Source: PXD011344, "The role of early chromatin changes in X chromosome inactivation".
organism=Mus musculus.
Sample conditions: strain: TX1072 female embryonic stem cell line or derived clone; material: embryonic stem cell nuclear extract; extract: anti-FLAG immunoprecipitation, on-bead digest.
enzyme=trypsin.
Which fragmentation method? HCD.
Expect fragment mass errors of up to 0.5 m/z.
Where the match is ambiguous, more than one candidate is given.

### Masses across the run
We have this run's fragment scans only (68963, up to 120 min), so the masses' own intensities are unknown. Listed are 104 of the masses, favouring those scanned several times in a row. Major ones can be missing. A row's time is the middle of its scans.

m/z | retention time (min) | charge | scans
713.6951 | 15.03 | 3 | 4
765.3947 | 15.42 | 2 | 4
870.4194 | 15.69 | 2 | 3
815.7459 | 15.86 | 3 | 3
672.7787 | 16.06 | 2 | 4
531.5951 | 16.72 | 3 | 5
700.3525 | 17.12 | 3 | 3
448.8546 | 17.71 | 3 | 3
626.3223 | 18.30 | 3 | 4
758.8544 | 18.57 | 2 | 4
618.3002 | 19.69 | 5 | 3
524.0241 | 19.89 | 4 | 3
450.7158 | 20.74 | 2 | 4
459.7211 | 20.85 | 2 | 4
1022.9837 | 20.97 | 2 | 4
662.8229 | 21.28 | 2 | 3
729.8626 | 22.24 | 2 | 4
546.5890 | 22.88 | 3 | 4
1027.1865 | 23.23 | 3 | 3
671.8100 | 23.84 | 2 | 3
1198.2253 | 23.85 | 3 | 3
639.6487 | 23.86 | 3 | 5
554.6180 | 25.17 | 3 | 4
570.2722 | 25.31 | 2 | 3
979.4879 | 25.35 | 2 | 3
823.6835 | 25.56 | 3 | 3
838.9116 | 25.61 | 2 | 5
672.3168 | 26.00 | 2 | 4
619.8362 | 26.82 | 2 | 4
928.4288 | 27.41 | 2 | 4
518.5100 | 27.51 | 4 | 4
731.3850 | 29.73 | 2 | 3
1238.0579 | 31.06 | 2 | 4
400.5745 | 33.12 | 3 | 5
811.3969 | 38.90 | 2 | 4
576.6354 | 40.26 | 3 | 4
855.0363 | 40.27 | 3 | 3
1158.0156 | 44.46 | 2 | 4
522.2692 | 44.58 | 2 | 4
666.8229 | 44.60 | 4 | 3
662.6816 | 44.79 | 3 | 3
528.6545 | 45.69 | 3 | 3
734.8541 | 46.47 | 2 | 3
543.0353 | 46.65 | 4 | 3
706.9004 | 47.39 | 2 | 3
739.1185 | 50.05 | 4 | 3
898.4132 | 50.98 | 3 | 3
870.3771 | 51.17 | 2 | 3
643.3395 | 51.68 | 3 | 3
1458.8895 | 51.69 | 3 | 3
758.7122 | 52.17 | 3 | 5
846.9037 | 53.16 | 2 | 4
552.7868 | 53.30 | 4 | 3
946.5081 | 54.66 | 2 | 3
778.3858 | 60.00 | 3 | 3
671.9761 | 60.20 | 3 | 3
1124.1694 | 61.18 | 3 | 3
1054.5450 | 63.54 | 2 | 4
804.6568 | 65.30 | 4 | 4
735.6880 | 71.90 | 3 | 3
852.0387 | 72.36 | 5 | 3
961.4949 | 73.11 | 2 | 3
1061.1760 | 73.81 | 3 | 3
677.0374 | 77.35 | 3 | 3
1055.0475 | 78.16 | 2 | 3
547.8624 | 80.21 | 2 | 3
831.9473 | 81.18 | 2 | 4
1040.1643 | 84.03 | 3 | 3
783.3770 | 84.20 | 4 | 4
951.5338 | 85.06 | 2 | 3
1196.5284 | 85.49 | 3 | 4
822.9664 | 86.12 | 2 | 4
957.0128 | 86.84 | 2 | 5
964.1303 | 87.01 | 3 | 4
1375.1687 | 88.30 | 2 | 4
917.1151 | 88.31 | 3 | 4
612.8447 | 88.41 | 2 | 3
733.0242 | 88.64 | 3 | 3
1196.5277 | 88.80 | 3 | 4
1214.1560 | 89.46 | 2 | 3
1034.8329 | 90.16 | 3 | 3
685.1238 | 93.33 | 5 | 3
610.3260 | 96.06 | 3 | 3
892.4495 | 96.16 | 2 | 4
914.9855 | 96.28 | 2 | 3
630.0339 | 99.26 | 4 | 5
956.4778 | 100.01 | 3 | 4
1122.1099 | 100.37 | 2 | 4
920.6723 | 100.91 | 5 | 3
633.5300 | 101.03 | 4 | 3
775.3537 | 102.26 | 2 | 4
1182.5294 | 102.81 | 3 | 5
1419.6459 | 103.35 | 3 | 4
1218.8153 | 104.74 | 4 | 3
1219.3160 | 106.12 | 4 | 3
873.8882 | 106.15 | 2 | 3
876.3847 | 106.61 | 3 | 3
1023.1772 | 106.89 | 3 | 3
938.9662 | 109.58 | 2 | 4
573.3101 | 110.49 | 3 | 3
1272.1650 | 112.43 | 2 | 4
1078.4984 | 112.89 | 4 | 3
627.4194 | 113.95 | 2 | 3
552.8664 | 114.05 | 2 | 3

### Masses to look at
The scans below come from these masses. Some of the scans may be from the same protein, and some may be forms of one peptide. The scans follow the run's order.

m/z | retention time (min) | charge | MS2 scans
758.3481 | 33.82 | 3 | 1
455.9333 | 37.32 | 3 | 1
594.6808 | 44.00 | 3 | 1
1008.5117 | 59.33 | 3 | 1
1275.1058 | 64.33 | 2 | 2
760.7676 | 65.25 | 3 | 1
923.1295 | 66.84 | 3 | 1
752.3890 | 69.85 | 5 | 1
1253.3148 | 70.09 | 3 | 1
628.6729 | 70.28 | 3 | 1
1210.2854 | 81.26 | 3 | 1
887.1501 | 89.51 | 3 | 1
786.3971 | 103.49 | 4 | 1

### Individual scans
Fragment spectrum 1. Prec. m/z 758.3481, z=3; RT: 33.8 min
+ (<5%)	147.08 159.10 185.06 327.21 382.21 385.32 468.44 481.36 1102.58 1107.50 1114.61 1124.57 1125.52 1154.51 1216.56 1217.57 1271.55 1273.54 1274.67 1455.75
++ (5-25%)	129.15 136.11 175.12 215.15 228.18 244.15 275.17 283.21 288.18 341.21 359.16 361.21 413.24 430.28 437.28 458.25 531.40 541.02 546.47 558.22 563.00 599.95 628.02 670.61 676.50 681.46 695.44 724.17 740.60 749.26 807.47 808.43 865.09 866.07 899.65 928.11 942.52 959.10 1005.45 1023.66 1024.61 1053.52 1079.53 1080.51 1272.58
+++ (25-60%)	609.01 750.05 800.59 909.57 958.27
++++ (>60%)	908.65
Interpretation: GGLMVSEMESQPPSRGPGDGER
P(correct): 99%
Annotated peaks: 175.12 (y1) | 361.21 (y3) | 1124.57 (y11) | 563.00 (y11^2) | 670.61 (y13^2) | 800.59 (y15^2) | 865.09 (y16^2) | 908.65 (y17^2) | 958.27 (y18^2) | 1023.66 (y19^2) | 228.18 (b3) | 359.16 (b4) | 1107.50 (y11-NH3) | 341.21 (b4-H2O) | 430.28 (a5) | 899.65 (b18^2 or y17-H2O^2) | 1125.52 (y11+i)

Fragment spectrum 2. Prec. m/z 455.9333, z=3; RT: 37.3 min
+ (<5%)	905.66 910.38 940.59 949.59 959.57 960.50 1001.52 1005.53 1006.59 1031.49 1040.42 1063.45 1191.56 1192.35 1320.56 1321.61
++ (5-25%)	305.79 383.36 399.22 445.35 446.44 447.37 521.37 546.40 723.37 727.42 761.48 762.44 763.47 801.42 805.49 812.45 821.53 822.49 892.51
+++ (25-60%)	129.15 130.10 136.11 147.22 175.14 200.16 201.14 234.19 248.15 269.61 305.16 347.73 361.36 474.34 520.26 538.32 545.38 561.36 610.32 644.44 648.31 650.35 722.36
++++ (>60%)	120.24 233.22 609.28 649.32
Interpretation: RHEDAIVALLTK
P(correct): 99%
Annotated peaks: 147.22 (y1) | 248.15 (y2) | 361.36 (y3) | 474.34 (y4) | 545.38 (y5) | 644.44 (y6) | 538.32 (b4) | 269.61 (b4^2) | 609.28 (b5) | 305.16 (b5^2) | 722.36 (b6) | 821.53 (b7) | 892.51 (b8) | 1005.53 (b9) | 520.26 (b4-H2O) | 129.15 (a1 or y1-H2O) | 546.40 (y5+i) | 723.37 (b6+i) | 822.49 (b7+i) | 1006.59 (b9+i)

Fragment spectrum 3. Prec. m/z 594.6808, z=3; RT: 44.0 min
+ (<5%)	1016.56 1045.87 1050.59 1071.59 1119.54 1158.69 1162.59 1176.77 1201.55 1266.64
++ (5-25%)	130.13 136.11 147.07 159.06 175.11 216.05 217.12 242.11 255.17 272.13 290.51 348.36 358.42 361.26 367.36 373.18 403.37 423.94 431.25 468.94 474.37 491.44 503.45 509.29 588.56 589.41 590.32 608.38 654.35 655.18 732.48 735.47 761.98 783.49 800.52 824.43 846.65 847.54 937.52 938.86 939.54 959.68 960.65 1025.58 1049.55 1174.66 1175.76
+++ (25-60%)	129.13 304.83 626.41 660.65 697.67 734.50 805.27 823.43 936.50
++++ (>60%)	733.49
Interpretation: HGVNTVSQIIPFKTLK
P(correct): 99%
Annotated peaks: 147.07 (y1) | 361.26 (y3) | 733.49 (y6) | 367.36 (y6^2) | 846.65 (y7) | 423.94 (y7^2) | 959.68 (y8) | 1174.66 (y10) | 509.29 (b5) | 255.17 (b5^2) | 608.38 (b6) | 304.83 (b6^2) | 348.36 (b7^2) | 823.43 (b8) | 936.50 (b9) | 468.94 (b9^2) | 1049.55 (b10) | 761.98 (b14^2) | 129.13 (y1-H2O) | 590.32 (b6-H2O) | 403.37 (b8-H2O^2) | 734.50 (y6+i) | 824.43 (b8+i) | 937.52 (b9+i) | 960.65 (y8+i) | 1050.59 (b10+i) | 1175.76 (y10+i)

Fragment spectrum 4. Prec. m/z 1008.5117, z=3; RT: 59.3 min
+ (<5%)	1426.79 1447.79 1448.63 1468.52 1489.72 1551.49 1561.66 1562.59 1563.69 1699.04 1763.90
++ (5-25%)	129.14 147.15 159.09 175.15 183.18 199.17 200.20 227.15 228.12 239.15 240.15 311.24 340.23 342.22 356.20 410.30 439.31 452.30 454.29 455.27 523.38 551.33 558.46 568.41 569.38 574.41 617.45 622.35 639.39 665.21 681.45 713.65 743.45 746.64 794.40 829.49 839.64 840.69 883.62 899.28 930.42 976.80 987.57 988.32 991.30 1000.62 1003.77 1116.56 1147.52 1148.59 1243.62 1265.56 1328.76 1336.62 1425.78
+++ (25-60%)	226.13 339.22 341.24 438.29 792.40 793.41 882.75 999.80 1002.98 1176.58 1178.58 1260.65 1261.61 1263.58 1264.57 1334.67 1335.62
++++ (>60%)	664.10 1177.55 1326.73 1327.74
Interpretation: QKVTEECEEAIPQLVPIGETPDKENVK
P(correct): 99%
Annotated peaks: 147.15 (y1) | 617.45 (y5) | 829.49 (y7) | 1116.56 (y10) | 1326.73 (y12) | 664.10 (y12^2) | 1425.78 (y13) | 713.65 (y13^2) | 1763.90 (y16) | 882.75 (y16^2) | 1334.67 (y24^2) | 1448.63 (y26^2) | 356.20 (b3) | 1147.52 (b10) | 574.41 (b10^2) | 1260.65 (b11) | 743.45 (b13^2) | 239.15 (b2-H2O) | 240.15 (b2-NH3) | 339.22 (b3-NH3) | 568.41 (b5-H2O) | 1243.62 (b11-NH3) | 1468.52 (b13-NH3) | 129.14 (y1-H2O or b2^2) | 930.42 (y8 or b8-NH3) | 1148.59 (b10+i) | 1261.61 (b11+i) | 1327.74 (y12+i) | 1426.79 (y13+i)

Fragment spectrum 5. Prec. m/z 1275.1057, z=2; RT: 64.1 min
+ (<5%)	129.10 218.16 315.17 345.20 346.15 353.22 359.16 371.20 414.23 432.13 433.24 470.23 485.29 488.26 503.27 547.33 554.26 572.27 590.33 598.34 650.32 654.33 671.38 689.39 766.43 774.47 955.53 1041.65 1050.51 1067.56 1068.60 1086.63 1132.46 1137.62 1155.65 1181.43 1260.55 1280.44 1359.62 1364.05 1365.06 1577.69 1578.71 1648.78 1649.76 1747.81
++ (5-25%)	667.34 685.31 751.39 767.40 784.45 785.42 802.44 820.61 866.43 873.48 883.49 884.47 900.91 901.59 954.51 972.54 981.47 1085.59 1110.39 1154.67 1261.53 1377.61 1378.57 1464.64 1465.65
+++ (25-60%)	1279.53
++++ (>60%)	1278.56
Interpretation: unassigned

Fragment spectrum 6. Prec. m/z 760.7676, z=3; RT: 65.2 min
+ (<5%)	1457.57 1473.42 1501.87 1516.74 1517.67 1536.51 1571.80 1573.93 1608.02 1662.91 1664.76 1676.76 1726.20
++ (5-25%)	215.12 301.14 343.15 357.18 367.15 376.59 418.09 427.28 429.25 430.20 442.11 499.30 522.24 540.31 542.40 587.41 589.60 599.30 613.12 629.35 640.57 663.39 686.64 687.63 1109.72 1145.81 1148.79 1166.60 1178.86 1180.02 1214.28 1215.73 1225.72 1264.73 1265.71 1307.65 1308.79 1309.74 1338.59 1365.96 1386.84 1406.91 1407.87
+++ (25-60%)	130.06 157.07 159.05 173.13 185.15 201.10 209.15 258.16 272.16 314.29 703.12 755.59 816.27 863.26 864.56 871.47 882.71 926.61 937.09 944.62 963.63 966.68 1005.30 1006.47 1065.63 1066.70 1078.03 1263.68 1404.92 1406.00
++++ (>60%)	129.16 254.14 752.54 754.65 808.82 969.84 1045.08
Interpretation: ASLASSGSSQPELVTIPLIKGPK
P(correct): 99%
Annotated peaks: 301.14 (y3) | 429.25 (y4) | 215.12 (y4^2) | 542.40 (y5) | 752.54 (y7) | 966.68 (y9) | 1065.63 (y10) | 1178.86 (y11) | 1404.92 (y13) | 703.12 (y13^2) | 882.71 (y17^2) | 969.84 (y19^2) | 1005.30 (y20^2) | 159.05 (b2) | 272.16 (b3) | 343.15 (b4) | 1215.73 (b13) | 129.16 (y1-H2O) | 1386.84 (y13-H2O) | 254.14 (b3-H2O) | 499.30 (b6-H2O) | 599.30 (b13-H2O^2) | 1066.70 (y10+i) | 1180.02 (y11+i) | 1406.00 (y13+i)

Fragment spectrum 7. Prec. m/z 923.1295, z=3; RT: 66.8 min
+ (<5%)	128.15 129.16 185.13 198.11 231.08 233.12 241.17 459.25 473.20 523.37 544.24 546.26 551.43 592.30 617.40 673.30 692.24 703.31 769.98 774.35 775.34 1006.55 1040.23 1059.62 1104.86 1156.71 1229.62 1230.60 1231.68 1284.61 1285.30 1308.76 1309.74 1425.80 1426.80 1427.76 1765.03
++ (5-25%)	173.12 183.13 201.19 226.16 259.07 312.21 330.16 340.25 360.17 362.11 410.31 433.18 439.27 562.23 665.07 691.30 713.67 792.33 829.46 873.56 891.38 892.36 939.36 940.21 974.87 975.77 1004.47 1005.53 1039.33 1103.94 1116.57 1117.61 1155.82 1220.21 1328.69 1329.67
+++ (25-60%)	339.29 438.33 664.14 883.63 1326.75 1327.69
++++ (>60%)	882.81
Compared with scan 4, the neutral mass is about 256.15 Da lighter. The peaks in common include scan 4's y5, y7, y10, y12, y12^2, y13, y13^2 and y16^2. Moved by the same mass: that scan's b10 to 891.38 (b8 here), b11 to 1004.47 (b9 here).
Interpretation: VTEECEEAIPQLVPIGETPDKENVK
P(correct): 99%
Annotated peaks: 360.17 (y3) | 617.40 (y5) | 829.46 (y7) | 1059.62 (y9) | 1116.57 (y10) | 1326.75 (y12) | 664.14 (y12^2) | 1425.80 (y13) | 713.67 (y13^2) | 882.81 (y16^2) | 939.36 (y17^2) | 974.87 (y18^2) | 1039.33 (y19^2) | 201.19 (b2) | 330.16 (b3) | 459.25 (b4) | 562.23 (b5) | 691.30 (b6) | 891.38 (b8) | 1004.47 (b9) | 129.16 (y1-H2O) | 1308.76 (y12-H2O) | 1309.74 (y12-NH3) | 873.56 (y16-H2O^2) | 183.13 (b2-H2O) | 312.21 (b3-H2O) | 544.24 (b5-H2O) | 673.30 (b6-H2O) | 173.12 (a2) | 792.33 (a7) | 692.24 (b6+i) | 1005.53 (b9+i) | 1117.61 (y10+i)

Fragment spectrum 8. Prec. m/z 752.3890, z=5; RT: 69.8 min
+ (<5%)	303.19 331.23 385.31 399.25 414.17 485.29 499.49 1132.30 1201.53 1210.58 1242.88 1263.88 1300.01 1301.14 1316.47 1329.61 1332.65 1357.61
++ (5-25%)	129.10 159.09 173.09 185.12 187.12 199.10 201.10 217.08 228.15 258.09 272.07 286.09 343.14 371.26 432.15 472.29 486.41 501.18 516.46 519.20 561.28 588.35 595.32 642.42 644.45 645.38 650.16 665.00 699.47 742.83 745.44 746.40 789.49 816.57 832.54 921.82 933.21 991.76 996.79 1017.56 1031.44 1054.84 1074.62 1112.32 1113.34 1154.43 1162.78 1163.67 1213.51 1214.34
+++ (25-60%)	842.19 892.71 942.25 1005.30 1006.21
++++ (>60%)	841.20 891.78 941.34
Interpretation: GSASESPSASVAEATTTDVQVTPTALLQLDREQIRK via the M+1 peak
P(correct): 35%
Also possible: GSASESPSASVAEATTTDVQVTPTALLQ[+0.9840]LDREQIRK 20%; GSASESPSASVAEATTTDVQVTPTALLQLDREQ[+0.9840]IRK 15%; GSASESPSASVAEATTTDVQ[+0.9840]VTPTALLQLDREQIRK 5%
Annotated peaks for the first candidate: 650.16 (y10^2) | 841.20 (y14^2) | 891.78 (y15^2) | 941.34 (y16^2) | 1005.30 (y17^2) | 1054.84 (y18^2) | 1112.32 (y19^2) | 1162.78 (y20^2) | 1263.88 (y22^2) | 933.21 (y25^3) | 432.15 (b5) | 519.20 (b6) | 1031.44 (b12) | 1332.65 (b15) | 129.10 (y1-H2O) | 399.25 (y3-NH3) | 414.17 (b5-H2O) | 501.18 (b6-H2O) | 816.57 (b18-H2O^2) | 1213.51 (y21^2 or b14-H2O)

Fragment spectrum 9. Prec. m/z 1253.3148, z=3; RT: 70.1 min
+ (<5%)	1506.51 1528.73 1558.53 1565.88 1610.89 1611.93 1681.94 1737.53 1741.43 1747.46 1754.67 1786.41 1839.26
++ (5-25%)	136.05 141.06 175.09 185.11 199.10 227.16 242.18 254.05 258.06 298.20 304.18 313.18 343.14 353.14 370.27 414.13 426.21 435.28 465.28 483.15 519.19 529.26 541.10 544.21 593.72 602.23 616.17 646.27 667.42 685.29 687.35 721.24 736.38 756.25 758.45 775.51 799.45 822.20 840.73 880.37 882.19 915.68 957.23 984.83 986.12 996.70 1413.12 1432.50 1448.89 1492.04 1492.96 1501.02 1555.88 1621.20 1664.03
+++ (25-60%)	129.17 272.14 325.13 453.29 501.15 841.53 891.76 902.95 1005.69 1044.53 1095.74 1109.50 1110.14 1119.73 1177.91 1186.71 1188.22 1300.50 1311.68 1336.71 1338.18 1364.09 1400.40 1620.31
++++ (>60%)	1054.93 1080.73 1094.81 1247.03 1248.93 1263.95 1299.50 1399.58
Interpretation: GSASESPSASVAEATTTDVQVTPTALLQ[+0.9840]LDREQIRK
P(correct): 70%
Also possible: GSASESPSASVAEATTTDVQ[+0.9840]VTPTALLQLDREQIRK 5%; GSASESPSASVAEATTTDVQVTPTALLQLDREQIRK via the M+1 peak 5%
Annotated peaks for the first candidate: 544.21 (y4) | 529.26 (y8^2) | 1186.71 (y9) | 1681.94 (y14) | 841.53 (y14^2) | 1005.69 (y17^2) | 1054.93 (y18^2) | 1263.95 (y22^2) | 1364.09 (y24^2) | 1399.58 (y25^2) | 1492.96 (y27^2) | 1528.73 (y28^2) | 1620.31 (y30^2) | 1080.73 (y30^3) | 519.19 (b6) | 616.17 (b7) | 129.17 (y1-H2O) | 414.13 (b5-H2O) | 501.15 (b6-H2O) | 685.29 (b8-H2O) | 756.25 (b9-H2O) | 1299.50 (y10 or y23^2)

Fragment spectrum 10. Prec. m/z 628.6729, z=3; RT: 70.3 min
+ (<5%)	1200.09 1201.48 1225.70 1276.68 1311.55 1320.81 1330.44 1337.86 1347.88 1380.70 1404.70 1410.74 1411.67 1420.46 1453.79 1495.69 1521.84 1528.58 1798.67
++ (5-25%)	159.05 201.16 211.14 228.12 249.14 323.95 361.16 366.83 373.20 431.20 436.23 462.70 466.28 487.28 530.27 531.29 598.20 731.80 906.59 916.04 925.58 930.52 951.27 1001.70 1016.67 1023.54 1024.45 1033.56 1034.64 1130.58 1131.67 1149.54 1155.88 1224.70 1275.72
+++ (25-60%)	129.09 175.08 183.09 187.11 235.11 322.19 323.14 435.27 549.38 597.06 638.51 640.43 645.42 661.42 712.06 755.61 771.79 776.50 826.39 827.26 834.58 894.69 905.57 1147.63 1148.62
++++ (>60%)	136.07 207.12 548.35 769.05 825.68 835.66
Interpretation: AYINFKNQEDILLFR
P(correct): 99%
Annotated peaks: 175.08 (y1) | 322.19 (y2) | 435.27 (y3) | 548.35 (y4) | 661.42 (y5) | 776.50 (y6) | 905.57 (y7) | 1033.56 (y8) | 1147.63 (y9) | 1275.72 (y10) | 638.51 (y10^2) | 712.06 (y11^2) | 769.05 (y12^2) | 825.68 (y13^2) | 235.11 (b2) | 530.27 (y4-H2O) | 1130.58 (y9-NH3) | 1404.70 (y11-H2O) | 207.12 (a2) | 136.07 (imm Y) | 436.23 (y3+i) | 549.38 (y4+i) | 906.59 (y7+i) | 1034.64 (y8+i) | 1131.67 (y9-NH3+i) | 1148.62 (y9+i) | 1276.68 (y10+i)

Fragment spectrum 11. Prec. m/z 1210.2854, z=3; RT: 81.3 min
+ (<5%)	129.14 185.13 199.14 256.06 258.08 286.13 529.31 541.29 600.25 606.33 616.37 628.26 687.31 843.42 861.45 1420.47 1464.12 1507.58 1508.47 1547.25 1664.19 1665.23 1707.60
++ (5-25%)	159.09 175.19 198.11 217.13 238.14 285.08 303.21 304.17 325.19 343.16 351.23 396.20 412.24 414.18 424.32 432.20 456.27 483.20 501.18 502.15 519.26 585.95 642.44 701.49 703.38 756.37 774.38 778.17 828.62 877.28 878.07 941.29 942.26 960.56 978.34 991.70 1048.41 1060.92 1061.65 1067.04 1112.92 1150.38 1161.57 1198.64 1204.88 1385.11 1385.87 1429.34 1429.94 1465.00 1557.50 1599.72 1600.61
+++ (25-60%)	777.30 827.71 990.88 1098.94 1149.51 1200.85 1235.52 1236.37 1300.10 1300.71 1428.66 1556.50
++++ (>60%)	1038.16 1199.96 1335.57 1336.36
Interpretation: GSASESPSASVAEATTTDVQVTPTALLQLDREQIR
P(correct): 99%
Annotated peaks: 175.19 (y1) | 701.49 (y5) | 351.23 (y5^2) | 529.31 (y8^2) | 585.95 (y9^2) | 642.44 (y10^2) | 777.30 (y13^2) | 827.71 (y14^2) | 877.28 (y15^2) | 941.29 (y16^2) | 990.88 (y17^2) | 1048.41 (y18^2) | 1098.94 (y19^2) | 1149.51 (y20^2) | 1199.96 (y21^2) | 1235.52 (y22^2) | 1300.10 (y23^2) | 1335.57 (y24^2) | 1385.11 (y25^2) | 1428.66 (y26^2) | 1464.12 (y27^2) | 1507.58 (y28^2) | 303.21 (b4) | 432.20 (b5) | 519.26 (b6) | 616.37 (b7) | 703.38 (b8) | 774.38 (b9) | 861.45 (b10) | 960.56 (b11) | 1465.00 (b30^2) | 198.11 (b3-H2O) | 285.08 (b4-H2O) | 414.18 (b5-H2O) | 501.18 (b6-H2O) | 756.37 (b9-H2O) | 843.42 (b10-H2O) | 502.15 (b6-H2O+i)

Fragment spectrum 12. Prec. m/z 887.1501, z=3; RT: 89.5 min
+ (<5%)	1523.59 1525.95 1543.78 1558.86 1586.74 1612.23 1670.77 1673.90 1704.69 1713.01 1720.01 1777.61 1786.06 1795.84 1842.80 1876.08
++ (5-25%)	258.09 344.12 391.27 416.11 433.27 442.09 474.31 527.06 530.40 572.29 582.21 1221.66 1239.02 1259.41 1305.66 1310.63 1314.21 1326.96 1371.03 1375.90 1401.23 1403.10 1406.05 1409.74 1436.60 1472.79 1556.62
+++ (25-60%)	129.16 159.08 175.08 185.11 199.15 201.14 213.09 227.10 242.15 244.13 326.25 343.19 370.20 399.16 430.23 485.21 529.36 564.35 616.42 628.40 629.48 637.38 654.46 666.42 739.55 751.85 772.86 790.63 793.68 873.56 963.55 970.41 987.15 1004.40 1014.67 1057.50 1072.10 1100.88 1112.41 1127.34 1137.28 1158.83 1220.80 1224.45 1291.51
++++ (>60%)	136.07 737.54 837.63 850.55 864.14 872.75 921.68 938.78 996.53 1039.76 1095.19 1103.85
Interpretation: LVLQQSDMASGGPADLLLIAHVSPAR
P(correct): 99%
Annotated peaks: 175.08 (y1) | 343.19 (y3) | 430.23 (y4) | 529.36 (y5) | 666.42 (y6) | 737.54 (y7) | 850.55 (y8) | 963.55 (y9) | 1375.90 (y13) | 1472.79 (y14) | 1586.74 (y16) | 1673.90 (y17) | 837.63 (y17^2) | 1876.08 (y19) | 938.78 (y19^2) | 1039.76 (y21^2) | 1103.85 (y22^2) | 1224.45 (y24^2) | 213.09 (b2) | 326.25 (b3) | 582.21 (b5) | 564.35 (b5-H2O) | 185.11 (a2)

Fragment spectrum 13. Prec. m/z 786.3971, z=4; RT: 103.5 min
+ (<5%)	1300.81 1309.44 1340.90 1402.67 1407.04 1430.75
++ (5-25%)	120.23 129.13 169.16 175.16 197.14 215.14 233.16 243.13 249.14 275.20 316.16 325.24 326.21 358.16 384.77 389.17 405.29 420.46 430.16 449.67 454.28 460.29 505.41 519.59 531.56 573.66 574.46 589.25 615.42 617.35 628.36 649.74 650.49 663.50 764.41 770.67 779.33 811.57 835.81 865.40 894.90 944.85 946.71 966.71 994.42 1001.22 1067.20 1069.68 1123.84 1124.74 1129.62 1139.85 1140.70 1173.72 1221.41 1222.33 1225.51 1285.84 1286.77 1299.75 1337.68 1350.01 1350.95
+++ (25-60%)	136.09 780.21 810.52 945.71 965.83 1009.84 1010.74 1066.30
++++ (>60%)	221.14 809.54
Interpretation: TFPVQEYFLEDCIQMTQFIPPPKDKK
P(correct): 99%
Annotated peaks: 275.20 (y2) | 615.42 (y5) | 809.54 (y7) | 405.29 (y7^2) | 1069.68 (y9) | 779.33 (y13^2) | 835.81 (y14^2) | 944.85 (y16^2) | 1009.84 (y17^2) | 1066.30 (y18^2) | 1139.85 (y19^2) | 1221.41 (y20^2) | 1285.84 (y21^2) | 1350.01 (y22^2) | 965.83 (y24^3) | 249.14 (b2) | 865.40 (b7) | 129.13 (y1-H2O) | 770.67 (y13-H2O^2) | 1340.90 (y22-H2O^2) | 994.42 (b8-H2O) | 221.14 (a2) | 120.23 (imm F) | 136.09 (imm Y) | 810.52 (y7+i)

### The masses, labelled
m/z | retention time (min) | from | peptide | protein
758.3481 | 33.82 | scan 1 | GGLMVSEMESQPPSRGPGDGER | Prpf40a
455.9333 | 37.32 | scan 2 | RHEDAIVALLTK | Talpid3
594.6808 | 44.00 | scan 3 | HGVNTVSQIIPFKTLK | a variant or close relative of Rsl1d1
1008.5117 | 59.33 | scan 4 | QKVTEECEEAIPQLVPIGETPDKENVK | Rsl1d1
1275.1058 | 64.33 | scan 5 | unassigned | -
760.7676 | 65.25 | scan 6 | ASLASSGSSQPELVTIPLIKGPK | Magi3
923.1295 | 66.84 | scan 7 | VTEECEEAIPQLVPIGETPDKENVK | Rsl1d1
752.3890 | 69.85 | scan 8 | GSASESPSASVAEATTTDVQVTPTALLQLDREQIRK via the M+1 peak (only a guess) | Rsl1d1, if the peptide is right
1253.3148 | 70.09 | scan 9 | GSASESPSASVAEATTTDVQVTPTALLQ[+0.9840]LDREQIRK (uncertain) | Rsl1d1, if the peptide is right
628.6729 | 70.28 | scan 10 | AYINFKNQEDILLFR | Upf3b
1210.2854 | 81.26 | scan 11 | GSASESPSASVAEATTTDVQVTPTALLQLDREQIR | Rsl1d1
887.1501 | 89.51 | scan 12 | LVLQQSDMASGGPADLLLIAHVSPAR | a variant or close relative of Talpid3
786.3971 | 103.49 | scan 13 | TFPVQEYFLEDCIQMTQFIPPPKDKK | Dhx9

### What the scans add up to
- Scans 2 and 12: 2 peptides of Protein TALPID3 (Talpid3, E9PV87) or of its close relatives.
- Scans 3, 4, 7 and 11: 4 peptides of Ribosomal L1 domain-containing protein 1 (Rsl1d1, Q8BVY0) or of its close relatives. Scans 8 and 9 may belong here too.